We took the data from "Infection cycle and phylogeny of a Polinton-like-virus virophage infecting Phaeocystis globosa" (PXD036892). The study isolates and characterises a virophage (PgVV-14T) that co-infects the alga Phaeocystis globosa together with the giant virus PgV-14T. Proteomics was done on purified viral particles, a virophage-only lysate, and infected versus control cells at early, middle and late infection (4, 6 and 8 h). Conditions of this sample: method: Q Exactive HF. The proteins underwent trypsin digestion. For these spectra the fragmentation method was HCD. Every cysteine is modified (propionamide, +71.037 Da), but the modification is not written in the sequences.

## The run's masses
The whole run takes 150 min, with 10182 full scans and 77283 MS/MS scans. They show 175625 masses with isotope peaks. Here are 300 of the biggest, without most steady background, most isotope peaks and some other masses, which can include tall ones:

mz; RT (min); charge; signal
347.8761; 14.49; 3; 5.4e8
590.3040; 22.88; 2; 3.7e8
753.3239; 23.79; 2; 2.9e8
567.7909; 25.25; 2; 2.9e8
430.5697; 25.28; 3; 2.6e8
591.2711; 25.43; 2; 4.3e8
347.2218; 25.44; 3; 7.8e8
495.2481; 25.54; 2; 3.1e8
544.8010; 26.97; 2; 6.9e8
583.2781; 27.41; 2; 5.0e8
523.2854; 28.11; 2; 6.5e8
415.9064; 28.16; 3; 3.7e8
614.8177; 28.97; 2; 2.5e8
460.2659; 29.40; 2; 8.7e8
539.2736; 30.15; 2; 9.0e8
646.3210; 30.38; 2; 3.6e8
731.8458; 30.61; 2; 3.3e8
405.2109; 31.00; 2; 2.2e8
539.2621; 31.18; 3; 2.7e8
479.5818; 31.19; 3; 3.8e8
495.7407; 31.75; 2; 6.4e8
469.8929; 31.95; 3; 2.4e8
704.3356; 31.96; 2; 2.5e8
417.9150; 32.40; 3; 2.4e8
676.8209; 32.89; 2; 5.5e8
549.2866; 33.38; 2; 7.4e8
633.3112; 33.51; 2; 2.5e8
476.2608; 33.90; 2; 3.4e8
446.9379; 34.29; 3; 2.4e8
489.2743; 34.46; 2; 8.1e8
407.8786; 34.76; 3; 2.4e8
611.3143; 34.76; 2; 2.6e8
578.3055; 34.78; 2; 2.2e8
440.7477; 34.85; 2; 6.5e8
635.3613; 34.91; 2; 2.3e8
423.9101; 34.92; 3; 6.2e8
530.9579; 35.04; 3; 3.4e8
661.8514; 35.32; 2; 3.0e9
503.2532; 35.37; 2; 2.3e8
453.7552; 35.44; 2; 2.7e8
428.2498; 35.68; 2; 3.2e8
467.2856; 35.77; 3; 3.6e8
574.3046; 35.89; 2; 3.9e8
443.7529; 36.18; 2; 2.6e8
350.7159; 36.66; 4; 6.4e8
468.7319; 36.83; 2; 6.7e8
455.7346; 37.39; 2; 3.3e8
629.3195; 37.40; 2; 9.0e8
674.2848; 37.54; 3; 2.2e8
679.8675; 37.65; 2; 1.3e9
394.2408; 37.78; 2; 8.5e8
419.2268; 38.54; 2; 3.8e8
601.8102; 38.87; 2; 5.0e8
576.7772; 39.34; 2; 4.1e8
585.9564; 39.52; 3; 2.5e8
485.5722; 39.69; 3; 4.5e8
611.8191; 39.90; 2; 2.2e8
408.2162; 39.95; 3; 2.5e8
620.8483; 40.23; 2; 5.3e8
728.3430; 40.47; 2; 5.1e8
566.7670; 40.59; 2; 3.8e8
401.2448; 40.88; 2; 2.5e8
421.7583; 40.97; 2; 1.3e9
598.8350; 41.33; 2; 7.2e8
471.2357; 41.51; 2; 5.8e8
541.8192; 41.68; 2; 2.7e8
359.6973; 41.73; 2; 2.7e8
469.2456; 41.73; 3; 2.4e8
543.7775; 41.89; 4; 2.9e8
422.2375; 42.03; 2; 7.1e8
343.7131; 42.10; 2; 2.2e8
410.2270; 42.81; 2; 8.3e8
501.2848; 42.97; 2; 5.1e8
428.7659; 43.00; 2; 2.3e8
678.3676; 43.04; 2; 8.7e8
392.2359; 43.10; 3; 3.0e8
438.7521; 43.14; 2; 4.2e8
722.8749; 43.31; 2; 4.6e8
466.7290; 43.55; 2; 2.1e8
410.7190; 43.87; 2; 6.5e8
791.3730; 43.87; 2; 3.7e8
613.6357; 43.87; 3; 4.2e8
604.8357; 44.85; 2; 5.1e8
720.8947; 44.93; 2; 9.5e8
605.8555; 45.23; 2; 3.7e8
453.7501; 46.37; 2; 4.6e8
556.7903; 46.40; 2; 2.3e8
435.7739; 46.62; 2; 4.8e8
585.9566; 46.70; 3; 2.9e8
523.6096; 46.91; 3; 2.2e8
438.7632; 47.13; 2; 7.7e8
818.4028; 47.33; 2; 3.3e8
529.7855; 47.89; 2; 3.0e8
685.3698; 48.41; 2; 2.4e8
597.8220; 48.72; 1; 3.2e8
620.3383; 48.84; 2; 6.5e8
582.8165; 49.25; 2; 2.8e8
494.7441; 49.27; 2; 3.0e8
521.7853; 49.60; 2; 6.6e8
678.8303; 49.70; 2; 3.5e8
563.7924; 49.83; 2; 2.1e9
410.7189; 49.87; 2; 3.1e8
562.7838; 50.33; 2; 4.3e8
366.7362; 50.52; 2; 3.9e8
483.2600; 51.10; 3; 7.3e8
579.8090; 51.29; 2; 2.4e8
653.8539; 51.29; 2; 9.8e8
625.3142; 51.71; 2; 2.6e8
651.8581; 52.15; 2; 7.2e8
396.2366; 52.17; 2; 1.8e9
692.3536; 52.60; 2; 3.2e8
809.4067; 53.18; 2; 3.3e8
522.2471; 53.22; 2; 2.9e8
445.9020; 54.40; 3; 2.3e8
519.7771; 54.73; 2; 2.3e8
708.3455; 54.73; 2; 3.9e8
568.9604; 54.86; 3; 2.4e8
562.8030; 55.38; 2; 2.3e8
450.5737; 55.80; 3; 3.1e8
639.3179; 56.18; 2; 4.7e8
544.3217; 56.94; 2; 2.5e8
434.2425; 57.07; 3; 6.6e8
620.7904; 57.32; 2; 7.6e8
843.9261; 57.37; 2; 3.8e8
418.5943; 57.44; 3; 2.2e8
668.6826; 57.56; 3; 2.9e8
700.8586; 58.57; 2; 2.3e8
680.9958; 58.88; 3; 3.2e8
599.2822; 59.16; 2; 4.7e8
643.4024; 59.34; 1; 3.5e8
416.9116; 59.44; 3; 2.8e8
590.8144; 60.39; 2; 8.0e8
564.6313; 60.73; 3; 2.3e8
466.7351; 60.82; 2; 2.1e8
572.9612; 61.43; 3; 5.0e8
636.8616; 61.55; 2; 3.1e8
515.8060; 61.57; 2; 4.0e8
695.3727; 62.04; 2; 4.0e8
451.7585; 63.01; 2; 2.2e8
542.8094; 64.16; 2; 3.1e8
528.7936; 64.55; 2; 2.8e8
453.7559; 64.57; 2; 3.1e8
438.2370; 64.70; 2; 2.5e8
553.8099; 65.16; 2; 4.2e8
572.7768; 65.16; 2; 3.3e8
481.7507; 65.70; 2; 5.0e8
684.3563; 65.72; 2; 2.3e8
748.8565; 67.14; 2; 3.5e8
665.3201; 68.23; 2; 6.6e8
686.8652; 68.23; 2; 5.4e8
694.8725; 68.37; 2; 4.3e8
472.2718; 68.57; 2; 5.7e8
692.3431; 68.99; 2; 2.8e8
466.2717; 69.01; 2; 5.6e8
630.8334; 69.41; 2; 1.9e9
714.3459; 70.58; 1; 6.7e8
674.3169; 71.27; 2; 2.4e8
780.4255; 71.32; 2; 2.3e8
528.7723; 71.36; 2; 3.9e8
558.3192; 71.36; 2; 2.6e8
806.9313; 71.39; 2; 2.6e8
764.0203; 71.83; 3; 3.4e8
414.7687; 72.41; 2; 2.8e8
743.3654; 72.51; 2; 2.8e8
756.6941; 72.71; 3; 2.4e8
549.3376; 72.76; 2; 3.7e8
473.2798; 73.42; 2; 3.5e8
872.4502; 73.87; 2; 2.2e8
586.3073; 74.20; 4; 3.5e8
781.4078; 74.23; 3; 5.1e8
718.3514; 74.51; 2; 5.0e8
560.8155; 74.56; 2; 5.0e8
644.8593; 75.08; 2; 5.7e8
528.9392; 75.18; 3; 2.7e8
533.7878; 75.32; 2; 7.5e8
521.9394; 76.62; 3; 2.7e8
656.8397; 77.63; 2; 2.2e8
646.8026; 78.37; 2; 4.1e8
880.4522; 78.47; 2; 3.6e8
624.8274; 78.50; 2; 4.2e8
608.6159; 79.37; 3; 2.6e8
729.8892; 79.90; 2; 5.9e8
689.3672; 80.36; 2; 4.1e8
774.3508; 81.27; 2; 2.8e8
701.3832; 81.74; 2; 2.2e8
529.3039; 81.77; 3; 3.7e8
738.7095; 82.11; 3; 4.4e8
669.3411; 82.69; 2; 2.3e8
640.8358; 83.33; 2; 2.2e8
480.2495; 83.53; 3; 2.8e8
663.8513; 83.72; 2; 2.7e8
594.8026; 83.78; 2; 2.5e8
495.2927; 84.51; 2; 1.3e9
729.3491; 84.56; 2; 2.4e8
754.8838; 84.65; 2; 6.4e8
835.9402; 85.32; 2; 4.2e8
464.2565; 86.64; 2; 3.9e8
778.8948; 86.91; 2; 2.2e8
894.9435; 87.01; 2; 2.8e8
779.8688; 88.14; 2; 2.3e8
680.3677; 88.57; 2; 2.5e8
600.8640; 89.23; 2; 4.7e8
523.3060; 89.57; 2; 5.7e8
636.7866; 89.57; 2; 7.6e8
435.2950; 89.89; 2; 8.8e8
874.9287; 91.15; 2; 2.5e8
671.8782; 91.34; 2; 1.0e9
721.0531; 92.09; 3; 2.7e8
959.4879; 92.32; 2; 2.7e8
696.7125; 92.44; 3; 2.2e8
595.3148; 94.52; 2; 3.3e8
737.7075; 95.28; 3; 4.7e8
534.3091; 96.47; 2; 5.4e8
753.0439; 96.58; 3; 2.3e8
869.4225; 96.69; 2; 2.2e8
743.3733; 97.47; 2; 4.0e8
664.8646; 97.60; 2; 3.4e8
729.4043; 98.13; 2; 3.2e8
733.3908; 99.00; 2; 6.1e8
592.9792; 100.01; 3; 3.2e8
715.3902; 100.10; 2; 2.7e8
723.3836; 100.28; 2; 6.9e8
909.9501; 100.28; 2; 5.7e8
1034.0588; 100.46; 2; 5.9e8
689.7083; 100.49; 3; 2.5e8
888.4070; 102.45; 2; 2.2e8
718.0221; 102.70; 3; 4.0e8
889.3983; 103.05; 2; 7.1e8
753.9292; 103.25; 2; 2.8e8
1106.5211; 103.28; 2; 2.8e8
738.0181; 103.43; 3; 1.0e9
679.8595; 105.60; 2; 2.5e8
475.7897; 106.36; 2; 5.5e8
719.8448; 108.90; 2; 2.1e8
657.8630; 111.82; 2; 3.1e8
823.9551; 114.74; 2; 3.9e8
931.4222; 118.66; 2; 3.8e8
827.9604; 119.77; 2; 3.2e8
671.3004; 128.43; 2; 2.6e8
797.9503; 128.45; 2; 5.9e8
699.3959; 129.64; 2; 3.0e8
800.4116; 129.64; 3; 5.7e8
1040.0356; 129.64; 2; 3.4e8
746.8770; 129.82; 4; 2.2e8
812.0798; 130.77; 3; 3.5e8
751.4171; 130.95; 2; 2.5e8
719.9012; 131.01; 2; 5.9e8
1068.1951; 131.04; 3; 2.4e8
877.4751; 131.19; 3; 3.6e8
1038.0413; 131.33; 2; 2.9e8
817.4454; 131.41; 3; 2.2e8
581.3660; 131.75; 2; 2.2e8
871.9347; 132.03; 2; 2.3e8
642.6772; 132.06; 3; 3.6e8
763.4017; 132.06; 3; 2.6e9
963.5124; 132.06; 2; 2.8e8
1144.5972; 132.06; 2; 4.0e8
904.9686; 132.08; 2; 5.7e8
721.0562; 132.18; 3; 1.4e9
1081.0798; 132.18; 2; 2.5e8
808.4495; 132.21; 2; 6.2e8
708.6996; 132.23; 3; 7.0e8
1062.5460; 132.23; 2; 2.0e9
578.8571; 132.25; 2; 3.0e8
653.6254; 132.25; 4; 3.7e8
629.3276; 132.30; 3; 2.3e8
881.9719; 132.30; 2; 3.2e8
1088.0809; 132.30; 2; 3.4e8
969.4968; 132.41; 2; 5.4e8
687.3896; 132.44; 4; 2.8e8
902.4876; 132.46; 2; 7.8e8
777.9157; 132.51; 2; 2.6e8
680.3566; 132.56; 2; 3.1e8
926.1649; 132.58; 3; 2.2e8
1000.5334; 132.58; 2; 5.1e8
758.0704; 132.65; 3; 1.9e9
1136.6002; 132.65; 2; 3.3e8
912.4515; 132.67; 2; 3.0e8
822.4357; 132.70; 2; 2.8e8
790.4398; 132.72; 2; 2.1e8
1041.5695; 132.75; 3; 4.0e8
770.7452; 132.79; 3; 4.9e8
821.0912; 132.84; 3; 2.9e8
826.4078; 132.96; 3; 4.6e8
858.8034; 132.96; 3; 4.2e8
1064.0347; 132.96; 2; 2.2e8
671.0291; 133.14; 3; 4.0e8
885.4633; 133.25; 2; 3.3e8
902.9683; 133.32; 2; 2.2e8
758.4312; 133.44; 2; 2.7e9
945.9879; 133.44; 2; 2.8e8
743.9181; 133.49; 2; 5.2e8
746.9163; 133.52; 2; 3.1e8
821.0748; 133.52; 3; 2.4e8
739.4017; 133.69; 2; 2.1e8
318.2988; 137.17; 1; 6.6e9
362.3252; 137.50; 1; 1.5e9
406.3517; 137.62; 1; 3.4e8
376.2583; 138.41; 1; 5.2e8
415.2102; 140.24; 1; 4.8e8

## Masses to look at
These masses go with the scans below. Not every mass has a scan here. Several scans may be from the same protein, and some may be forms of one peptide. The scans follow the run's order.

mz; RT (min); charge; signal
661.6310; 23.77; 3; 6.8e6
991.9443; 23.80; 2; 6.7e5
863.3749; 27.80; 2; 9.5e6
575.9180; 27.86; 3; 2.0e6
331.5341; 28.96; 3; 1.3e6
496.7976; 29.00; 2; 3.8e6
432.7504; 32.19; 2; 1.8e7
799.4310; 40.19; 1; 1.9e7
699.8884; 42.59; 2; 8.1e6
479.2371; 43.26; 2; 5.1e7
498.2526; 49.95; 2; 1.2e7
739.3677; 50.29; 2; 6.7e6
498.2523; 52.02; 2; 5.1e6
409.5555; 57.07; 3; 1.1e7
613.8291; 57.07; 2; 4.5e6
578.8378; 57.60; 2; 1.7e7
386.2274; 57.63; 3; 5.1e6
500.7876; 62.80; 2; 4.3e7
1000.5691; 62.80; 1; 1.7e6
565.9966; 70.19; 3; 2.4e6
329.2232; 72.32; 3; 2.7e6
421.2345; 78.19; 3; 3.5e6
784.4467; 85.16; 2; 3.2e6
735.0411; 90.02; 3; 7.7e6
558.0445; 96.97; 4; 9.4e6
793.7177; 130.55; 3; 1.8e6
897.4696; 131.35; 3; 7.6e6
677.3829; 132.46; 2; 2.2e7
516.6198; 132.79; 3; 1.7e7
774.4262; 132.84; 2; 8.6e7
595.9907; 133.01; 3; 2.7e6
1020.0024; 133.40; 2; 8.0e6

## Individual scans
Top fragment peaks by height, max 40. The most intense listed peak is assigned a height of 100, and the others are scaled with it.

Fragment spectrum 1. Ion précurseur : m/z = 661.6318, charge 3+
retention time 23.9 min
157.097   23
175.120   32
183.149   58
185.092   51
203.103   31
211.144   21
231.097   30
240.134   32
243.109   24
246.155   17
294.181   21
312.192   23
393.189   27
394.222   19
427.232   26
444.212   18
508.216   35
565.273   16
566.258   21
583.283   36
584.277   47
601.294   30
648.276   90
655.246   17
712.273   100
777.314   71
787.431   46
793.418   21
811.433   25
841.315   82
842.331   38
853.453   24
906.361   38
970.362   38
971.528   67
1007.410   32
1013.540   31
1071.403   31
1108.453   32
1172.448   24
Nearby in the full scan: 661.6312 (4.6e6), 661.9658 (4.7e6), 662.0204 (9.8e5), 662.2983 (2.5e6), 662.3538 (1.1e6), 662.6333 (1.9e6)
Top candidate: EKNQTPITTEEGM[Oxidation]DM[Oxidation]AR
Confidence: confident
Protein: Uncharacterized protein (PANT1444_LOCUS16949, A0A7S0F3U2, Phaeocystis antarctica)
Ion assignments:
175.120  y1
183.149  int PI-CO
185.092  int TT-H2O
203.103  int TT
211.144  int PI
231.097  int TE
240.134  b2-H2O
243.109  int NQ
246.155  y2
294.181  int TPI-H2O
312.192  int TPI
393.189  y3
508.216  y4
583.283  b5-H2O
584.277  b5-NH3
601.294  b5
648.276  y6-CH4SO
655.246  y5
712.273  y6
777.314  y7-CH4SO
793.418  b7-H2O
811.433  b7
841.315  y7
906.361  y8-CH4SO
970.362  y8
1007.410  y9-CH4SO
1013.540  b9
1071.403  y9
1108.453  y10-CH4SO
1172.448  y10

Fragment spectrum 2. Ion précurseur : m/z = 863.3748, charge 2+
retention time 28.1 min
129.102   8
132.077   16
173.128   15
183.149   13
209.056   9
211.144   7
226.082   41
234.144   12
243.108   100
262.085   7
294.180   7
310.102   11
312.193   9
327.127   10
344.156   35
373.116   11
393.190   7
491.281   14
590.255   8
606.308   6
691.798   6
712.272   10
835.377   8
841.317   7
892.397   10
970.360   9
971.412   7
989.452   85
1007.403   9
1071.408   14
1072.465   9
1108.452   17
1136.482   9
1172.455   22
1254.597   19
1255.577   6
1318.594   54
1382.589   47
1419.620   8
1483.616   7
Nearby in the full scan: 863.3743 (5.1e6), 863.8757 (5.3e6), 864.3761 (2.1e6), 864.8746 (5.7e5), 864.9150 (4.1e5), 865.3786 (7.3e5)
Relative to scan 1, this peptide measures about 257.14 Da lighter. Shared peaks include that scan's y3, y6, y7, y8, y9 and y10. Moved by the same mass: scan 1's b5 to 344.156 (b3 here).
Top candidate: NQTPITTEEGM[Oxidation]DM[Oxidation]AR
Confidence: confident
Protein: Uncharacterized protein (PANT1444_LOCUS16949, A0A7S0F3U2, Phaeocystis antarctica)
Ion assignments:
183.149  int PI-CO
211.144  int PI
226.082  b2-NH3
243.108  b2
294.180  int TPI-H2O
312.193  int TPI
327.127  b3-NH3
344.156  b3
393.190  y3
691.798  y12 2+
712.272  y6
841.317  y7
970.360  y8
1007.403  y9-CH4SO
1071.408  y9
1108.452  y10-CH4SO
1172.455  y10
1318.594  y12-CH4SO
1382.589  y12

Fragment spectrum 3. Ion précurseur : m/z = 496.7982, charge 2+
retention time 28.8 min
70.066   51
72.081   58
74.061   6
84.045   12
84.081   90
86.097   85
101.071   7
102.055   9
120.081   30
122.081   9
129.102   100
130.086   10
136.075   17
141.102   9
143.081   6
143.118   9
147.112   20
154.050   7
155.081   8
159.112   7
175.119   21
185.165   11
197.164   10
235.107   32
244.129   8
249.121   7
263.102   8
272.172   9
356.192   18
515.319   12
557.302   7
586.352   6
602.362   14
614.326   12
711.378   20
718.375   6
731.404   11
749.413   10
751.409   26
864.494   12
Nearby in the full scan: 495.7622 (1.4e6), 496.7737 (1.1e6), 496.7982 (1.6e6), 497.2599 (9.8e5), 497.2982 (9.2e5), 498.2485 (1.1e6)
Top candidate: KLTQYAIR
Confidence: probable
Protein: Small ribosomal subunit protein uS4c (rps4, R9ZU13, Phaeocystis globosa)
Ion assignments:
74.061  imm T
84.045  imm Q-NH3
84.081  imm K-NH3
86.097  imm L/I
101.071  imm Q
136.075  imm Y
175.119  y1
751.409  y6
864.494  y7

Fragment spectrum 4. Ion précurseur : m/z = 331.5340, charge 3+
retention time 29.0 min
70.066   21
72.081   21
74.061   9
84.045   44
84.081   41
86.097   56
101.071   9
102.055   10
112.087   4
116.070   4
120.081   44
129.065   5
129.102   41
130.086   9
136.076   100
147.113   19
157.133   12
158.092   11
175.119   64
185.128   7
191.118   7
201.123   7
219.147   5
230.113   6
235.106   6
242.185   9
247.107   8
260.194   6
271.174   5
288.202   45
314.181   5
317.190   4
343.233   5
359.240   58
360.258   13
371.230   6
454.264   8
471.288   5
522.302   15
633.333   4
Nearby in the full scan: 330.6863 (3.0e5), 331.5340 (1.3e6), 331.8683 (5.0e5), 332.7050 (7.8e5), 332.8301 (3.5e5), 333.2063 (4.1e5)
Top candidate: KLTQYAIR
Confidence: confident
Protein: Small ribosomal subunit protein uS4c (rps4, R9ZU13, Phaeocystis globosa)
Ion assignments:
74.061  imm T
84.045  imm Q-NH3
84.081  imm K-NH3
86.097  imm L/I
101.071  imm Q
112.087  imm R-NH3
136.076  imm Y
157.133  int AI-CO
158.092  y1-NH3
175.119  y1
185.128  int AI
230.113  int TQ
235.106  int YA
242.185  b2
271.174  y2-NH3
288.202  y2
343.233  b3
359.240  y3
454.264  b4-NH3
471.288  b4
522.302  y4
633.333  y5-NH3

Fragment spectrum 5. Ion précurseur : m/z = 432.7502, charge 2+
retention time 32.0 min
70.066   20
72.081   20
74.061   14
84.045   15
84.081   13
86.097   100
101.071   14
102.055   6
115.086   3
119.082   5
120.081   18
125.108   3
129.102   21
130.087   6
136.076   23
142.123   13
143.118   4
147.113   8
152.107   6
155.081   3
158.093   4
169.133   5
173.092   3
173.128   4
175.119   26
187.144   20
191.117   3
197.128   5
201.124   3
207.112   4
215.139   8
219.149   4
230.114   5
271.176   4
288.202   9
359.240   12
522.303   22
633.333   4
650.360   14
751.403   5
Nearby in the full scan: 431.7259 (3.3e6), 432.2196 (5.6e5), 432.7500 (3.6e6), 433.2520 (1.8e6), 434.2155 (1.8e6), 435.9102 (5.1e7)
Relative to scan 4, this peptide measures about 128.09 Da lighter. The peaks in common include that scan's y1, y2, y3 and y4. Shifted by that mass: scan 4's b3 to 215.139 (b2 here).
Top candidate: LTQYAIR
Confidence: confident
Protein: Small ribosomal subunit protein uS4c (rps4, R9ZU13, Phaeocystis globosa)
Ion assignments:
74.061  imm T
84.045  imm Q-NH3
86.097  imm L/I
101.071  imm Q
136.076  imm Y
158.093  y1-NH3
175.119  y1
187.144  a2
197.128  b2-H2O
215.139  b2
230.114  int TQ
271.176  y2-NH3
288.202  y2
359.240  y3
522.303  y4
633.333  y5-NH3
650.360  y5
751.403  y6

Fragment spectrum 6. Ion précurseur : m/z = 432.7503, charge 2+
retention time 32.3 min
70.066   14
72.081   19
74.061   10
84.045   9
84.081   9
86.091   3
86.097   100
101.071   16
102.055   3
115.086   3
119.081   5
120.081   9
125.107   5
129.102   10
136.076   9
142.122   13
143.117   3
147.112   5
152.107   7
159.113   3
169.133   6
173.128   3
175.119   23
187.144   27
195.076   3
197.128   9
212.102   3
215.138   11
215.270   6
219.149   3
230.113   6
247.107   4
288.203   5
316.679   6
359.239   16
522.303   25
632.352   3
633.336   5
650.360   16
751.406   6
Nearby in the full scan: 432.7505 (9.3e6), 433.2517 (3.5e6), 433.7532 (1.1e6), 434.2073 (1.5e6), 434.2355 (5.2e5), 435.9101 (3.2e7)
Same precursor as scan 5 and at about the same time. The peaks in common include scan 5's b2, y1, y2, y3, y4, y5 and y6.
Top candidate: LTQYAIR
Confidence: confident
Protein: Small ribosomal subunit protein uS4c (rps4, R9ZU13, Phaeocystis globosa)
Ion assignments:
74.061  imm T
84.045  imm Q-NH3
86.097  imm L/I
101.071  imm Q
136.076  imm Y
175.119  y1
187.144  a2
197.128  b2-H2O
212.102  int TQ-H2O
215.138  b2
230.113  int TQ
288.203  y2
359.239  y3
522.303  y4
633.336  y5-NH3
650.360  y5
751.406  y6

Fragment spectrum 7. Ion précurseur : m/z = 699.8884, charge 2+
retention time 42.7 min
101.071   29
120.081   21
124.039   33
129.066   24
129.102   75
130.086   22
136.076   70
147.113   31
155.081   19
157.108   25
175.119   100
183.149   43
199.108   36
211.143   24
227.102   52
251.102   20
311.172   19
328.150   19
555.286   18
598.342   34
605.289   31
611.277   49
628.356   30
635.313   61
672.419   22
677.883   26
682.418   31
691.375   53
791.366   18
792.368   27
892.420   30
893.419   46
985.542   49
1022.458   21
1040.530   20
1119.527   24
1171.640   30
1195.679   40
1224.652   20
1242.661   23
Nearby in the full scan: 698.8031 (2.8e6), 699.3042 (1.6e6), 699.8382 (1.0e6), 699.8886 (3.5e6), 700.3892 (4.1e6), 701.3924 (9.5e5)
Top candidate: RAPTEAEATLIAR
Confidence: probable
Protein: Uncharacterized protein (PANT1444_LOCUS19594, A0A7S0I239, Phaeocystis antarctica)
Ion assignments:
157.108  y1-H2O
175.119  y1
555.286  b5
691.375  precursor-NH3 2+
1040.530  b10
1224.652  b12
1242.661  y12

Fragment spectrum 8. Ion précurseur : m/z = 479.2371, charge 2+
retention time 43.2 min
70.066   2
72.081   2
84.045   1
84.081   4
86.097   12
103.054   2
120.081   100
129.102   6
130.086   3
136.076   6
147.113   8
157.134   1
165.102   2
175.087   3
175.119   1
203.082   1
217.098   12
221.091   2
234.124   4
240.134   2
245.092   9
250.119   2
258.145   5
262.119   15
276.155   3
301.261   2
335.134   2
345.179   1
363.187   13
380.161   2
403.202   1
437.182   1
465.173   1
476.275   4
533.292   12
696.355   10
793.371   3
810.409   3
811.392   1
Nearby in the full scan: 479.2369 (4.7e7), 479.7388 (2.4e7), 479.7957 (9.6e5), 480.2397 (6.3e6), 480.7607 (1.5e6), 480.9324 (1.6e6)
Top candidate: FNYGLSEK
Confidence: confident
Protein: Small ribosomal subunit protein uS4c (rps4, R9ZU13, Phaeocystis globosa)
Ion assignments:
84.045  imm E-H2O
84.081  imm K-NH3
86.097  imm L/I
120.081  imm F
129.102  y1-H2O
130.086  y1-NH3
136.076  imm Y
147.113  y1
221.091  int YG
234.124  a2
245.092  b2-NH3
258.145  y2-H2O
262.119  b2
276.155  y2
335.134  int NYG
345.179  y3-H2O
363.187  y3
465.173  b4-NH3
476.275  y4
533.292  y5
696.355  y6
793.371  y7-NH3

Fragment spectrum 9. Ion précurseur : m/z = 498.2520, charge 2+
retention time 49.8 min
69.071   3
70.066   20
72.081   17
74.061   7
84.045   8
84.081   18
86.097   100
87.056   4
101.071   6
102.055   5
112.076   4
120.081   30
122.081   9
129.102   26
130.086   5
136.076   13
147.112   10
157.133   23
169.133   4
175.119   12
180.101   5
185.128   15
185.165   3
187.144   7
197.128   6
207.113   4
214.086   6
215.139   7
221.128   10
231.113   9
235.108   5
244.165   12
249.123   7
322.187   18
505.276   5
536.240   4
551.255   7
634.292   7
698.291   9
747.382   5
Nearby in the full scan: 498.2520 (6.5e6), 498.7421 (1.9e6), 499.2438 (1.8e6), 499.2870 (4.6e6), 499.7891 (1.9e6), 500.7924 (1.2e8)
Top candidate: IAIM[Oxidation]NDFR
Confidence: confident
Protein: Thiamine pyrophosphate enzyme TPP-binding domain-containing protein (PANT1444_LOCUS18990, A0A7S0I0H5, Phaeocystis antarctica)
Ion assignments:
86.097  imm L/I
87.056  imm N
120.081  imm F
157.133  a2
175.119  y1
185.128  b2
322.187  y2
551.255  y4
634.292  y5-CH4SO
698.291  y5
747.382  y6-CH4SO

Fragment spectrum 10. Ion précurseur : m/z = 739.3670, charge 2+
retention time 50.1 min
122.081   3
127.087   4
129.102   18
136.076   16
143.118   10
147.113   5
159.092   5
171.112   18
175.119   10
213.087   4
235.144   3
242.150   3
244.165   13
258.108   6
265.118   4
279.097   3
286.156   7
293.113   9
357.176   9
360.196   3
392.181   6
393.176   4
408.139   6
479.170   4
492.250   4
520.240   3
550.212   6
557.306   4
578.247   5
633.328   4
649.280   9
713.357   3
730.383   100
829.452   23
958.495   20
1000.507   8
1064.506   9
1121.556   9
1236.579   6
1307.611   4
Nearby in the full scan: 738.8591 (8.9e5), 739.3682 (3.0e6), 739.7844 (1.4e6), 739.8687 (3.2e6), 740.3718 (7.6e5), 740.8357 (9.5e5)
Top candidate: VAADYEVPSSVNAR
Confidence: confident
Protein: EF-hand domain-containing protein (PANT1444_LOCUS5362, A0A7S0E8R2, Phaeocystis antarctica)
Ion assignments:
136.076  imm Y
143.118  a2
171.112  b2
175.119  y1
242.150  b3
258.108  int AAD
265.118  int YE-CO
279.097  int DY
293.113  int YE
357.176  b4
360.196  y3
392.181  int YEV
408.139  int DYE
520.240  b5
633.328  y6
649.280  b6
713.357  y7-NH3
730.383  y7
829.452  y8
958.495  y9
1121.556  y10
1236.579  y11
1307.611  y12

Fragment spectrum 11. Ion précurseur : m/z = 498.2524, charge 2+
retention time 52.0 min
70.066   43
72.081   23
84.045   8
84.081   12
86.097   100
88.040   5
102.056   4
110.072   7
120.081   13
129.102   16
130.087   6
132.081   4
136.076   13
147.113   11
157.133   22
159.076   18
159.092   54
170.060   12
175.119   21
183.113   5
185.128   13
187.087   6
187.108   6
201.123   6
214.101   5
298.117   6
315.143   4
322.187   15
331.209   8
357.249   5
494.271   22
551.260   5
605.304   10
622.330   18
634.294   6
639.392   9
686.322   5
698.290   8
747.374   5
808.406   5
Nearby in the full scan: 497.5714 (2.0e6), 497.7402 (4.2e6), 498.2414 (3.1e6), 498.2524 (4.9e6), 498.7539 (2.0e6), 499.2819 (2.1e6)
Same precursor as scan 9, but 2 min later. The peaks in common include that scan's b2, y1, y2, y4 and y5.
Top candidate: IAIM[Oxidation]NDFR
Confidence: confident
Protein: Thiamine pyrophosphate enzyme TPP-binding domain-containing protein (PANT1444_LOCUS18990, A0A7S0I0H5, Phaeocystis antarctica)
Ion assignments:
86.097  imm L/I
88.040  imm D
120.081  imm F
157.133  a2
175.119  y1
185.128  b2
322.187  y2
551.260  y4
634.294  y5-CH4SO
698.290  y5
747.374  y6-CH4SO
Apparently also in the isolation window: DAWQYGVR, 2+, precursor 497.74. Ions: y3 331.209, y4 494.271, y5 622.330, y6 808.406

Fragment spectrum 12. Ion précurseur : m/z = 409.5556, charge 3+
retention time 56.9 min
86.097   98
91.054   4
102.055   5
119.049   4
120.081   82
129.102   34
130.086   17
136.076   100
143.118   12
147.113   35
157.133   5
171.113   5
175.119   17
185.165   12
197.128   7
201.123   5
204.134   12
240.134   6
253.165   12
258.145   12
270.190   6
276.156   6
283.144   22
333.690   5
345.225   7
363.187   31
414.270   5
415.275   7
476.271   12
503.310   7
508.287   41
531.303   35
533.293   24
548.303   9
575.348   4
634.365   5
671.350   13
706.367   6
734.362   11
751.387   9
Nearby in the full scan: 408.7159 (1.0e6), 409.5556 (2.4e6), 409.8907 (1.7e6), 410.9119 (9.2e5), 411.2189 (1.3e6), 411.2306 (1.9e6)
Relative to scan 8, this peptide measures about 269.19 Da heavier. The peaks in common include scan 8's y1, y2, y3, y4 and y5. Shifted by that mass: that scan's b2 to 531.303 (b4 here).
Top candidate: IRFNYGLSEK
Confidence: confident
Protein: Small ribosomal subunit protein uS4c (rps4, R9ZU13, Phaeocystis globosa)
Ion assignments:
86.097  imm L/I
102.055  imm E
120.081  imm F
129.102  y1-H2O
130.086  y1-NH3
136.076  imm Y
143.118  int GL-CO
147.113  y1
171.113  int GL
201.123  int LS
253.165  b2-NH3
258.145  y2-H2O
270.190  b2
276.156  y2
363.187  y3
476.271  y4
503.310  a4
531.303  b4
533.293  y5
734.362  b6-NH3
751.387  b6

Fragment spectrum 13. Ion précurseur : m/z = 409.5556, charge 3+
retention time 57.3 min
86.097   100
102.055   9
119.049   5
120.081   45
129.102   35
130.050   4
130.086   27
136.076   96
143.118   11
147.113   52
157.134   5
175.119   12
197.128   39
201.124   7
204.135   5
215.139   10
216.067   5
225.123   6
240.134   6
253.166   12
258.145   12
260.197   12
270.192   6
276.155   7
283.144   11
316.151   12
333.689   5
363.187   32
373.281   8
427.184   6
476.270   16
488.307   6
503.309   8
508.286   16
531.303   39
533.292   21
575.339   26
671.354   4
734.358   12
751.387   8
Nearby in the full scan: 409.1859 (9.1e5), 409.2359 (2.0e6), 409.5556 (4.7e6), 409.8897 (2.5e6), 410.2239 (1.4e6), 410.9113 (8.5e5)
Same precursor as scan 12 and at about the same time. Recurring here: scan 12's b2, b4, b6, y1, y2, y3, y4 and y5.
Top candidate: IRFNYGLSEK
Confidence: confident
Protein: Small ribosomal subunit protein uS4c (rps4, R9ZU13, Phaeocystis globosa)
Ion assignments:
86.097  imm L/I
102.055  imm E
120.081  imm F
129.102  y1-H2O
130.086  y1-NH3
136.076  imm Y
147.113  y1
201.124  int LS
253.166  b2-NH3
258.145  y2-H2O
270.192  b2
276.155  y2
363.187  y3
476.270  y4
503.309  a4
531.303  b4
533.292  y5
734.358  b6-NH3
751.387  b6

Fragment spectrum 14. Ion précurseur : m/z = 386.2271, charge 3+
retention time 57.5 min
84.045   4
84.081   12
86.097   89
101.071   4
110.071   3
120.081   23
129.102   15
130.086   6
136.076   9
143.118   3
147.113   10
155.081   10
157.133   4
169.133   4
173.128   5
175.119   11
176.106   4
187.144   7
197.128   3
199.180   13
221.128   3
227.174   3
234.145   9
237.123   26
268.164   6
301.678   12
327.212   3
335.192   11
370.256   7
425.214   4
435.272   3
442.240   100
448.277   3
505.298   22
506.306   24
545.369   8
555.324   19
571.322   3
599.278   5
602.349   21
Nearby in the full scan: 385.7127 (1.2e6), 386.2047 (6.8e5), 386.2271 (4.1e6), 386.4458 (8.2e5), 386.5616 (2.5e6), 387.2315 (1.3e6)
Top candidate: RLGDLPGLTSK
Confidence: confident
Protein: Small ribosomal subunit protein uS4c (rps4, R9ZU13, Phaeocystis globosa)
Ion assignments:
84.081  imm K-NH3
86.097  imm L/I
129.102  y1-H2O
130.086  y1-NH3
147.113  y1
155.081  int PG
234.145  y2
268.164  int LPG
301.678  y6 2+
327.212  b3
335.192  y3
425.214  b4-NH3
442.240  b4
448.277  y4
505.298  y5
555.324  b5
602.349  y6

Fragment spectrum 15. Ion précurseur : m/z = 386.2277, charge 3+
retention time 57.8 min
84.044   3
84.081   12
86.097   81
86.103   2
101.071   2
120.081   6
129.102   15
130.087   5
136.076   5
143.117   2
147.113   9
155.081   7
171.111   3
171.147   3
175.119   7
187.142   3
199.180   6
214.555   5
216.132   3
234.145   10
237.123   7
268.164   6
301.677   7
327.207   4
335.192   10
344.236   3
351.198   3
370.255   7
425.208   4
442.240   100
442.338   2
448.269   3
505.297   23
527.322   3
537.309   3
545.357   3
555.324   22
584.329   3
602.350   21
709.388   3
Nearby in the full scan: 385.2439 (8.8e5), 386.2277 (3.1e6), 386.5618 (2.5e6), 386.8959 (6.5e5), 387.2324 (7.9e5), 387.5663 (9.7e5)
Same precursor as scan 14 and at about the same time. Shared peaks include scan 14's b4, b5, y1, y2, y3, y5, y6 and y6 2+.
Top candidate: RLGDLPGLTSK
Confidence: confident
Protein: Small ribosomal subunit protein uS4c (rps4, R9ZU13, Phaeocystis globosa)
Ion assignments:
84.081  imm K-NH3
86.097  imm L/I
129.102  y1-H2O
130.087  y1-NH3
143.117  int LG-CO
147.113  y1
155.081  int PG
171.111  int LG
216.132  y2-H2O
234.145  y2
268.164  int LPG
301.677  y6 2+
335.192  y3
442.240  b4
505.297  y5
537.309  b5-H2O
555.324  b5
602.350  y6

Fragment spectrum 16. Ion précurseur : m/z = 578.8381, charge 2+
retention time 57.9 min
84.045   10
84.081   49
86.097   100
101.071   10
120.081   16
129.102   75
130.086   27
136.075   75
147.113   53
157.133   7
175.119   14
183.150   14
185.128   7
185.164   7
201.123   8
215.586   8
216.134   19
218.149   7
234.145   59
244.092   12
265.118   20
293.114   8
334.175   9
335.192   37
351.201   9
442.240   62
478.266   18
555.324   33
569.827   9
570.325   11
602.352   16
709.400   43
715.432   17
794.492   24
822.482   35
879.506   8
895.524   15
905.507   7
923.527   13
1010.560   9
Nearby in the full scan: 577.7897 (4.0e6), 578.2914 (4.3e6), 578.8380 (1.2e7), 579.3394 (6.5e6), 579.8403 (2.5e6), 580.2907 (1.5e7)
The same neutral mass as scan 15, in a different charge state and at about the same time. Shared peaks include scan 15's b4, b5, y1, y2, y3 and y6.
Top candidate: RLGDLPGLTSK
Confidence: confident
Protein: Small ribosomal subunit protein uS4c (rps4, R9ZU13, Phaeocystis globosa)
Ion assignments:
84.081  imm K-NH3
86.097  imm L/I
129.102  y1-H2O
130.086  y1-NH3
147.113  y1
216.134  y2-H2O
234.145  y2
335.192  y3
442.240  b4
555.324  b5
569.827  precursor-H2O 2+
570.325  precursor-NH3 2+
602.352  y6
709.400  b7
715.432  y7
794.492  a8
822.482  b8
923.527  b9
1010.560  b10

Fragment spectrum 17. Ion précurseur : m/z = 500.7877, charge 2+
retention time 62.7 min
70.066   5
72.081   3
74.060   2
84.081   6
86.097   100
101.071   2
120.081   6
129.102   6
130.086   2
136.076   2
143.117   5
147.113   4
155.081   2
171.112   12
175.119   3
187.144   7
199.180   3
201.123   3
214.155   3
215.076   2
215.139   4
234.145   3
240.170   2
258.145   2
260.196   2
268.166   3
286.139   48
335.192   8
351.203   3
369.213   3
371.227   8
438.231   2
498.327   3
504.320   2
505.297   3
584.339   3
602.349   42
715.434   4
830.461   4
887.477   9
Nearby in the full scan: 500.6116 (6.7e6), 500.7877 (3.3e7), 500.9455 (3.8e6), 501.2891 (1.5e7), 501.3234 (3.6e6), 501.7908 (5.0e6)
Compared with scan 14, the neutral mass is about 156.10 Da lighter. Shared peaks include scan 14's y1, y2, y3, y5 and y6. Moved by the same mass: that scan's b3 to 171.112 (b2 here), b4 to 286.139 (b3 here).
Top candidate: LGDLPGLTSK
Confidence: confident
Protein: Small ribosomal subunit protein uS4c (rps4, R9ZU13, Phaeocystis globosa)
Ion assignments:
70.066  imm P
74.060  imm T
84.081  imm K-NH3
86.097  imm L/I
129.102  y1-H2O
130.086  y1-NH3
143.117  a2
147.113  y1
155.081  int PG
171.112  b2
187.144  int LT-CO
215.139  int LT
234.145  y2
258.145  a3
268.166  int LPG
286.139  b3
335.192  y3
369.213  int PGLT
505.297  y5
584.339  y6-H2O
602.349  y6
715.434  y7
830.461  y8
887.477  y9

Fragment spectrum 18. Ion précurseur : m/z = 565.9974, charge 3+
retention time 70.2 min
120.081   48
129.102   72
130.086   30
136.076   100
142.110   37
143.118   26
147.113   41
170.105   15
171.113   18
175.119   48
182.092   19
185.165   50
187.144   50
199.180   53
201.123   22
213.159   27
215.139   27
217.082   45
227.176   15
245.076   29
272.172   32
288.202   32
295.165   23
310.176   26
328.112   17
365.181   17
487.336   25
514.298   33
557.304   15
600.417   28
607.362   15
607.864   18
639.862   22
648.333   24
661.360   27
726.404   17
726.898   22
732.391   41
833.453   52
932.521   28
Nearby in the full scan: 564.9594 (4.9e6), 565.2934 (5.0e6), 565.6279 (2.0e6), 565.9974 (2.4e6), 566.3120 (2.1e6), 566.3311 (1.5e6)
Top candidate: LLQQQQEEVLALRK
Confidence: probable
Protein: Uncharacterized protein (PANT1444_LOCUS17961, A0A7S0NC12, Phaeocystis antarctica)
Ion assignments:
129.102  y1-H2O
130.086  y1-NH3
147.113  y1
199.180  a2
227.176  b2
487.336  y4
600.417  y5
726.404  y12-H2O 2+
726.898  y12-NH3 2+

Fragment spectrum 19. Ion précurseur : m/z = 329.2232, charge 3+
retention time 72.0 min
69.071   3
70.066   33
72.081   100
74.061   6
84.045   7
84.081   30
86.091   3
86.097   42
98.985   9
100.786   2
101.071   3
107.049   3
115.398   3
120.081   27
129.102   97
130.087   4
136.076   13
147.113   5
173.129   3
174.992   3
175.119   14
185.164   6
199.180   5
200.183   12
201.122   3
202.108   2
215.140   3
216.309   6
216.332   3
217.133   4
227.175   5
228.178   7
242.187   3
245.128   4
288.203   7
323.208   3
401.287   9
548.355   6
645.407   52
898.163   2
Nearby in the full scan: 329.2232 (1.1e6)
Top candidate: VLKPFLLR
Confidence: confident
Protein: Chromatin-remodeling complex ATPase chain (PANT1444_LOCUS8981, A0A7S0HGF4, Phaeocystis antarctica)
Ion assignments:
70.066  imm P
72.081  imm V
84.081  imm K-NH3
86.097  imm L/I
120.081  imm F
175.119  y1
185.164  a2
199.180  int LL-CO
217.133  int PF-CO
227.175  int LL
242.187  int LK
245.128  int PF
288.203  y2
323.208  y5 2+
401.287  y3
548.355  y4
645.407  y5

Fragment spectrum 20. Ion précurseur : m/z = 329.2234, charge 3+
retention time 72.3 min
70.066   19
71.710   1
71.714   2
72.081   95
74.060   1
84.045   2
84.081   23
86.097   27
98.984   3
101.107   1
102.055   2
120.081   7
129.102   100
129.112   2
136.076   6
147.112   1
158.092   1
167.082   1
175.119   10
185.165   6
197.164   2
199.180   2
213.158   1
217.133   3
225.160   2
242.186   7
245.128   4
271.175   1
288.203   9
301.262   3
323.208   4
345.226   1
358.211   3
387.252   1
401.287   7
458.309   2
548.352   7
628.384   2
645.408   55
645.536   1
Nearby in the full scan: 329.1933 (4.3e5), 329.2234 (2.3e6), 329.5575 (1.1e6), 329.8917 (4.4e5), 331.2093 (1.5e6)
The same precursor as scan 19 and at about the same time. Shared peaks include scan 19's y1, y2, y3, y4, y5 and y5 2+.
Top candidate: VLKPFLLR
Confidence: confident
Protein: Chromatin-remodeling complex ATPase chain (PANT1444_LOCUS8981, A0A7S0HGF4, Phaeocystis antarctica)
Ion assignments:
70.066  imm P
72.081  imm V
84.081  imm K-NH3
86.097  imm L/I
101.107  imm K
120.081  imm F
129.112  imm R
158.092  y1-NH3
175.119  y1
185.165  a2
213.158  b2
217.133  int PF-CO
242.186  int LK
245.128  int PF
271.175  y2-NH3
288.203  y2
323.208  y5 2+
358.211  int PFL
387.252  y6 2+
401.287  y3
548.352  y4
628.384  y5-NH3
645.408  y5

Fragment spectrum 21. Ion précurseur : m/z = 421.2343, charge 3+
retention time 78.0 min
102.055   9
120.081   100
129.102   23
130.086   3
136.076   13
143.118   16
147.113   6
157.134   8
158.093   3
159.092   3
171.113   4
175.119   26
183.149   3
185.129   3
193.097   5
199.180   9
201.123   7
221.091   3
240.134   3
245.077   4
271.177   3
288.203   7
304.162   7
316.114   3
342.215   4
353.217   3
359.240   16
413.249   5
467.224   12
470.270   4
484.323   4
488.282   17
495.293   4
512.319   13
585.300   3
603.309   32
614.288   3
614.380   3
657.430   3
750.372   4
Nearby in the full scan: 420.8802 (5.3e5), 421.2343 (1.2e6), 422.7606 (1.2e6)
Top candidate: GLKNVFDEAIR
Confidence: confident
Protein: Uncharacterized protein (PANT1444_LOCUS16949, A0A7S0F3U2, Phaeocystis antarctica)
Ion assignments:
102.055  imm E
120.081  imm F
143.118  a2
157.134  int AI-CO
158.093  y1-NH3
171.113  b2
175.119  y1
185.129  int AI
245.077  int DE
271.177  y2-NH3
288.203  y2
316.114  int DEA
342.215  y3-NH3
359.240  y3
413.249  b4
470.270  y4-H2O
484.323  a5
488.282  y4
495.293  b5-NH3
512.319  b5
585.300  y5-H2O
603.309  y5
750.372  y6

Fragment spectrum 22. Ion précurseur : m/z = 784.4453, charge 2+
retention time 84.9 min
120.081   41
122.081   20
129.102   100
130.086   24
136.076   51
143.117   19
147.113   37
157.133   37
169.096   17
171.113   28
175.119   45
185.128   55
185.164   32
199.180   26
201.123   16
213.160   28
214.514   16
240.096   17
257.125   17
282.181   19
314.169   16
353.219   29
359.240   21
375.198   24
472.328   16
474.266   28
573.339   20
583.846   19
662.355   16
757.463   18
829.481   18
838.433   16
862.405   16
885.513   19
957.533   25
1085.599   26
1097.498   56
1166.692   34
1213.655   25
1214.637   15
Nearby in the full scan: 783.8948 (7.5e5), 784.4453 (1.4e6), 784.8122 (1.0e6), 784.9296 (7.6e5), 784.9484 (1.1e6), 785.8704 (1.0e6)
Top candidate: LLQQQQEEVLALR
Confidence: confident
Protein: Uncharacterized protein (PANT1444_LOCUS17961, A0A7S0NC12, Phaeocystis antarctica)
Ion assignments:
175.119  y1
199.180  a2
359.240  y3
472.328  y4
662.355  y11-H2O 2+
829.481  y7
957.533  y8
1085.599  y9
1213.655  y10

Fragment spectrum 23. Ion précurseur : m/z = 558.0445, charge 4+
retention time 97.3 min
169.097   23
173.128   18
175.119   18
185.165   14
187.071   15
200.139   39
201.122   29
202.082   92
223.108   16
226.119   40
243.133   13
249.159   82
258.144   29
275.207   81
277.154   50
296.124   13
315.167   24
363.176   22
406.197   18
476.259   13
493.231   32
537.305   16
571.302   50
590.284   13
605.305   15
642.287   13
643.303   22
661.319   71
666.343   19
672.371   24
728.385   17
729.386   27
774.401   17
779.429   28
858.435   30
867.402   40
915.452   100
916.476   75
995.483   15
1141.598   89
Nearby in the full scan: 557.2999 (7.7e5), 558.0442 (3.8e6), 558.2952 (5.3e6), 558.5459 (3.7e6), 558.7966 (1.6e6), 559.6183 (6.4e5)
Top candidate: YLESPALSNIPQHLEFDKK
Confidence: confident
Protein: Small ribosomal subunit protein uS4c (rps4, R9ZU13, Phaeocystis globosa)
Ion assignments:
169.097  int PA
173.128  int LS-CO
201.122  int LS
202.082  int SN
226.119  int PQ
243.133  int LE
249.159  a2
275.207  y2
277.154  b2
315.167  int LSN
363.176  int PQH
406.197  b3
476.259  int IPQH
493.231  b4
537.305  y4
571.302  y9 2+
590.284  b5
605.305  int PQHLE
643.303  b6-H2O
661.319  b6
666.343  y5
728.385  y12 2+
774.401  b7
779.429  y6
1141.598  y9

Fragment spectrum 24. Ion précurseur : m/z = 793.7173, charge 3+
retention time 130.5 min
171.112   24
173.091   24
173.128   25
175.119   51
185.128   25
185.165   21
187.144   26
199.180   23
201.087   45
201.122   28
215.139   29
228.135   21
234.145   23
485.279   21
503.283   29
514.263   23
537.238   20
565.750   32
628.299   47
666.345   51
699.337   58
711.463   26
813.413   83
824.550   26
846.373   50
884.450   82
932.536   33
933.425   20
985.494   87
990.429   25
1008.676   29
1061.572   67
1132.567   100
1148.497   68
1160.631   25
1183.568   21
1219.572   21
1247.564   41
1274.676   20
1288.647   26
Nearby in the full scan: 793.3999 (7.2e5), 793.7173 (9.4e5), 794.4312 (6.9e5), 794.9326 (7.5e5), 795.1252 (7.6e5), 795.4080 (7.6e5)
Top candidate: RD[Methyl]EVNAM[Oxidation]SGTGVFTAFYDQLK
Confidence: possible
Runners-up: R[Methyl]DEVNAM[Oxidation]SGTGVFTAFYDQLK, unlikely; RDE[Methyl]VNAM[Oxidation]SGTGVFTAFYDQLK, unlikely
Protein: Splicing factor SF3a60 binding domain-containing protein (PANT1444_LOCUS19899, A0A7S0NEV1, Phaeocystis antarctica)
Ion assignments (top candidate):
173.091  int TA
485.279  y4-H2O
503.283  y4
514.263  b4
537.238  b10-H2O 2+
565.750  b11-H2O 2+
628.299  b5
666.345  y5
699.337  b6
813.413  y6
846.373  b7
884.450  y7
933.425  b8
985.494  y8
990.429  b9
1132.567  y9
1148.497  b11
1183.568  b12-CH4SO
1219.572  a12
1247.564  b12
1288.647  y11

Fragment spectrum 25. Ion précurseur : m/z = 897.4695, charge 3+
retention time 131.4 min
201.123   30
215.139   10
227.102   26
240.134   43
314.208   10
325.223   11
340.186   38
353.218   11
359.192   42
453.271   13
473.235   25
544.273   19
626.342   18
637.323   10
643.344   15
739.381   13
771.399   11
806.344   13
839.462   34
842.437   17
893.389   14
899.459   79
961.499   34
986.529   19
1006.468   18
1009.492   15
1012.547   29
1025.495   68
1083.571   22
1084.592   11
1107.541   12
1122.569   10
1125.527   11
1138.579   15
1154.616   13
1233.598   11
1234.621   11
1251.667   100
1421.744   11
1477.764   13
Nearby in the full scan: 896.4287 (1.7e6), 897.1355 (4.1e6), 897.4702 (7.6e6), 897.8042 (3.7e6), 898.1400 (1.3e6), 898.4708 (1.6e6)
Top candidate: SIITSGSLGTM[Oxidation]GFGLPAAIGAQVANPDK isolated at M+1
Confidence: probable
Protein: Thiamine pyrophosphate enzyme TPP-binding domain-containing protein (PANT1444_LOCUS18990, A0A7S0I0H5, Phaeocystis antarctica)
Ion assignments:
201.123  b2
215.139  int IT
240.134  int PAA
314.208  b3
353.218  int LPAA
359.192  y3
473.235  y4
544.273  y5
626.342  y13 2+
643.344  y6
771.399  y7
842.437  y8
899.459  y9
1012.547  y10
1083.571  y11
1154.616  y12
1251.667  y13

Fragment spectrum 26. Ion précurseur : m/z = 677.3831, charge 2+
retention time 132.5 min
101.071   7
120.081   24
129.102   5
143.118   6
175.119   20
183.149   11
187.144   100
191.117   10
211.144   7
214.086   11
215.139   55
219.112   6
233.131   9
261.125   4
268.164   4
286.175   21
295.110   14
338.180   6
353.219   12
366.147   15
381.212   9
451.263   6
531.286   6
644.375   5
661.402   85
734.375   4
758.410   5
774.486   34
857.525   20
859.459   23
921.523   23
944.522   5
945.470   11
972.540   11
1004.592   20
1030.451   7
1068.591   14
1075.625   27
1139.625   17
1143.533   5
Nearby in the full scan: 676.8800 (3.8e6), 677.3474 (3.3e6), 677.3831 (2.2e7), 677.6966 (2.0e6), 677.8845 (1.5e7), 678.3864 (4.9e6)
Top candidate: TLAFM[Oxidation]LPILYR
Confidence: confident
Protein: RNA helicase (PANT1444_LOCUS19024, A0A7S0NE52, Phaeocystis antarctica)
Ion assignments:
120.081  imm F
175.119  y1
183.149  int LP-CO
187.144  a2
191.117  int AF-CO
211.144  int LP
215.139  b2
219.112  int AF
233.131  int M[Oxidation]L-CO
261.125  int M[Oxidation]L
268.164  b3-H2O
286.175  b3
295.110  int FM[Oxidation]
338.180  y2
366.147  int AFM[Oxidation]
451.263  y3
644.375  y5-NH3
661.402  y5
774.486  y6
857.525  y7-CH4SO
921.523  y7
1004.592  y8-CH4SO
1068.591  y8
1075.625  y9-CH4SO
1139.625  y9

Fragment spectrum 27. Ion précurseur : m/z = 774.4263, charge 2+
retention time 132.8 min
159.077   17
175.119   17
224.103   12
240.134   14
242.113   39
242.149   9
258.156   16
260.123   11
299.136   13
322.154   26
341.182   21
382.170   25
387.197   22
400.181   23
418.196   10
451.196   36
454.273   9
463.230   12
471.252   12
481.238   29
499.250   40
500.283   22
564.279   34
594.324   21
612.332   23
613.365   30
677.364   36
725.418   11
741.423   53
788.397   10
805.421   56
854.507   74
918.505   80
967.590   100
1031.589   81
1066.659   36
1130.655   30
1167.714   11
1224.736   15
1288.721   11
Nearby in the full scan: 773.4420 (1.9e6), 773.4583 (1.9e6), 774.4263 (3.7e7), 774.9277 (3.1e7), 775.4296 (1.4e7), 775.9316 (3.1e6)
Top candidate: GTTGTVLLQLLEM[Oxidation]R
Confidence: confident
Protein: Small ribosomal subunit protein uS4c (rps4, R9ZU13, Phaeocystis globosa)
Ion assignments:
159.077  b2
175.119  y1
242.113  b3-H2O
242.149  int LQ
258.156  y2-CH4SO
260.123  b3
299.136  b4-H2O
322.154  y2
387.197  y3-CH4SO
400.181  b5-H2O
418.196  b5
451.196  y3
499.250  b6-H2O
500.283  y4-CH4SO
564.279  y4
612.332  b7-H2O
613.365  y5-CH4SO
677.364  y5
725.418  b8-H2O
741.423  y6-CH4SO
788.397  y6-NH3
805.421  y6
854.507  y7-CH4SO
918.505  y7
967.590  y8-CH4SO
1031.589  y8
1066.659  y9-CH4SO
1130.655  y9
1167.714  y10-CH4SO
1288.721  y11

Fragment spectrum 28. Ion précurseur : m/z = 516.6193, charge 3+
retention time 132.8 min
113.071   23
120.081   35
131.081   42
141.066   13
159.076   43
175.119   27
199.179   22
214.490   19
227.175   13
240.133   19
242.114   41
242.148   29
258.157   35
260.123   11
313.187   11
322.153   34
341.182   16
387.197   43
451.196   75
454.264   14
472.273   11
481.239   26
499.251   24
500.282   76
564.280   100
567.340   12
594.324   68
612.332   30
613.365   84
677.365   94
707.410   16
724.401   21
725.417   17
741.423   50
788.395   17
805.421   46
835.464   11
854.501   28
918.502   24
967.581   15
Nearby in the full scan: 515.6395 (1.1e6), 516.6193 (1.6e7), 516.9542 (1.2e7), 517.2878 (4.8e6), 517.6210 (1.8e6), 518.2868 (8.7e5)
Same neutral mass as scan 27, at another charge and at about the same time. Recurring here: scan 27's b3, y1, y2, y3, y4, y5, y6 and y7.
Top candidate: GTTGTVLLQLLEM[Oxidation]R
Confidence: confident
Protein: Small ribosomal subunit protein uS4c (rps4, R9ZU13, Phaeocystis globosa)
Ion assignments:
131.081  a2
141.066  b2-H2O
159.076  b2
175.119  y1
199.179  int LL-CO
227.175  int LL
242.114  b3-H2O
242.148  int LQ
258.157  y2-CH4SO
260.123  b3
322.153  y2
387.197  y3-CH4SO
451.196  y3
499.251  b6-H2O
500.282  y4-CH4SO
564.280  y4
612.332  b7-H2O
613.365  y5-CH4SO
677.365  y5
725.417  b8-H2O
741.423  y6-CH4SO
788.395  y6-NH3
805.421  y6
918.502  y7

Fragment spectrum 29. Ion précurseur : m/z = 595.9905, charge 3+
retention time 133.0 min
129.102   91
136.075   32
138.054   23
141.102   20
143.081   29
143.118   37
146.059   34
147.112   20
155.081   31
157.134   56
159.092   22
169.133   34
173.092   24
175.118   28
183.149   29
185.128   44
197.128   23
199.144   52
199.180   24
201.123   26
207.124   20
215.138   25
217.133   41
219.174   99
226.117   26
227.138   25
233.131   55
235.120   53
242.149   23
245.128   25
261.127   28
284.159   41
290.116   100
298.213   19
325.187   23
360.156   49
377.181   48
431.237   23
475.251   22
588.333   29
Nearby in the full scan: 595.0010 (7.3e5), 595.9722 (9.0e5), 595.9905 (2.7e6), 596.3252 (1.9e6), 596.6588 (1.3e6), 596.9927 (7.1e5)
Top candidate: no peptide assigned

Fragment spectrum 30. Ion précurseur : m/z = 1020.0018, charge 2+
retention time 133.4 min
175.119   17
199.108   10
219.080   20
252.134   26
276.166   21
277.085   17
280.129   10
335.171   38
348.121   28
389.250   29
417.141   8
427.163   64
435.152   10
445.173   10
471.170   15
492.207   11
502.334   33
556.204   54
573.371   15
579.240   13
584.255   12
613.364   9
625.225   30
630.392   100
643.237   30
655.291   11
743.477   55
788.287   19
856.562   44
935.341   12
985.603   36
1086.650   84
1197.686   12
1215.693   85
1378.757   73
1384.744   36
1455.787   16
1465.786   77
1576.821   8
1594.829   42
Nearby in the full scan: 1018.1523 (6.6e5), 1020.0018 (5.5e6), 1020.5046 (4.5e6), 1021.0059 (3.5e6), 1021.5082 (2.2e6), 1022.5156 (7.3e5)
Top candidate: EPAM[Oxidation]ESYESE[Methyl]LLGALLTR
Confidence: possible
Protein: Splicing factor SF3a60 binding domain-containing protein (PANT1444_LOCUS19899, A0A7S0NEV1, Phaeocystis antarctica), if the peptide is right
Ion assignments:
175.119  y1
199.108  a2
219.080  int AM[Oxidation]
276.166  y2
277.085  int M[Oxidation]E
280.129  b3-H2O
348.121  int AM[Oxidation]E
389.250  y3
427.163  b4-H2O
435.152  int AM[Oxidation]ES
445.173  b4
502.334  y4
556.204  b5-H2O
573.371  y5
613.364  y6-NH3
630.392  y6
643.237  b6-H2O
743.477  y7
856.562  y8
935.341  b8-H2O
1086.650  y10
1197.686  y11-H2O
1215.693  y11
1378.757  y12
1465.786  y13
1576.821  y14-H2O
1594.829  y14

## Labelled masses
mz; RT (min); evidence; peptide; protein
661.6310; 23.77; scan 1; EKNQTPITTEEGM[Oxidation]DM[Oxidation]AR; Uncharacterized protein (A0A7S0F3U2)
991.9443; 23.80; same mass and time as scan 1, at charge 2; EKNQTPITTEEGM[Oxidation]DM[Oxidation]AR; Uncharacterized protein (A0A7S0F3U2)
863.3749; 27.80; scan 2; NQTPITTEEGM[Oxidation]DM[Oxidation]AR; Uncharacterized protein (A0A7S0F3U2)
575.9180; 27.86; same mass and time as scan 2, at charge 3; NQTPITTEEGM[Oxidation]DM[Oxidation]AR; Uncharacterized protein (A0A7S0F3U2)
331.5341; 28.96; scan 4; KLTQYAIR; rps4
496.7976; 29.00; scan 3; KLTQYAIR; rps4
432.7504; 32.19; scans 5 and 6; LTQYAIR; rps4
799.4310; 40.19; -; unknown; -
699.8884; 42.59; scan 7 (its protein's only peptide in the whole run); RAPTEAEATLIAR; Uncharacterized protein (A0A7S0I239) (rests on one peptide)
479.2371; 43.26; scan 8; FNYGLSEK; rps4
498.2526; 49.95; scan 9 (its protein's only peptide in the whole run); IAIM[Oxidation]NDFR; Thiamine pyrophosphate enzyme TPP-binding domain-containing protein (A0A7S0I0H5) (rests on one peptide)
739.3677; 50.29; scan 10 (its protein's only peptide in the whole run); VAADYEVPSSVNAR; EF-hand domain-containing protein (A0A7S0E8R2) (rests on one peptide)
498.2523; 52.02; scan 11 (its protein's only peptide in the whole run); IAIM[Oxidation]NDFR; Thiamine pyrophosphate enzyme TPP-binding domain-containing protein (A0A7S0I0H5) (rests on one peptide)
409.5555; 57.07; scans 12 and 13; IRFNYGLSEK; rps4
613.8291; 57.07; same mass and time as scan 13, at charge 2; IRFNYGLSEK; rps4
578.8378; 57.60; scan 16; RLGDLPGLTSK; rps4
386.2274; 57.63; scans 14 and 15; RLGDLPGLTSK; rps4
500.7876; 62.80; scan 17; LGDLPGLTSK; rps4
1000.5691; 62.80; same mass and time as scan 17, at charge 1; LGDLPGLTSK; rps4
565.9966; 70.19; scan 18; LLQQQQEEVLALRK; Uncharacterized protein (A0A7S0NC12)
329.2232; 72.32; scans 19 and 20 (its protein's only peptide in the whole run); VLKPFLLR; Chromatin-remodeling complex ATPase chain (A0A7S0HGF4) (rests on one peptide)
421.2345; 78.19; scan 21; GLKNVFDEAIR; Uncharacterized protein (A0A7S0F3U2)
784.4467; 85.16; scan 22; LLQQQQEEVLALR; Uncharacterized protein (A0A7S0NC12)
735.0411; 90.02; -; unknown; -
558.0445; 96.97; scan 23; YLESPALSNIPQHLEFDKK; rps4
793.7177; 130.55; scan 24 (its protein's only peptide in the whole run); RD[Methyl]EVNAM[Oxidation]SGTGVFTAFYDQLK (site uncertain); Splicing factor SF3a60 binding domain-containing protein (A0A7S0NEV1) (rests on one peptide)
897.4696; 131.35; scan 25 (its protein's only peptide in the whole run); SIITSGSLGTM[Oxidation]GFGLPAAIGAQVANPDK isolated at M+1; Thiamine pyrophosphate enzyme TPP-binding domain-containing protein (A0A7S0I0H5) (rests on one peptide)
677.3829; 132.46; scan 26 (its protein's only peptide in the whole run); TLAFM[Oxidation]LPILYR; RNA helicase (A0A7S0NE52) (rests on one peptide)
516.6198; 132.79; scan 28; GTTGTVLLQLLEM[Oxidation]R; rps4
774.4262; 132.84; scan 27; GTTGTVLLQLLEM[Oxidation]R; rps4
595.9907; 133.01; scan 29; unknown; -
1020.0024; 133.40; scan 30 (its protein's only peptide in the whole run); EPAM[Oxidation]ESYESE[Methyl]LLGALLTR (uncertain); Splicing factor SF3a60 binding domain-containing protein (A0A7S0NEV1), if the peptide is right (rests on one peptide)

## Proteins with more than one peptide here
- Scans 1, 2 and 21: 3 peptides of Uncharacterized protein (PANT1444_LOCUS16949, A0A7S0F3U2, Phaeocystis antarctica). These scans cover residues 134-150 and 167-177 of its 196 residues.
- Scans 3, 4, 5, 6, 8, 12, 13, 14, 15, 16, 17, 23, 27 and 28: 8 peptides of Small ribosomal subunit protein uS4c (rps4, R9ZU13, Phaeocystis globosa). These scans cover residues 14-24, 41-48, 55-64, 78-91 and 152-170 of its 202 residues.
- Scans 9, 11 and 25: 2 peptides of Thiamine pyrophosphate enzyme TPP-binding domain-containing protein (PANT1444_LOCUS18990, A0A7S0I0H5, Phaeocystis antarctica). These scans cover residues 117-144 and 174-181 of its 287 residues.
- Scans 18 and 22: 2 peptides of Uncharacterized protein (PANT1444_LOCUS17961, A0A7S0NC12, Phaeocystis antarctica). These scans cover residues 70-83 of its 104 residues.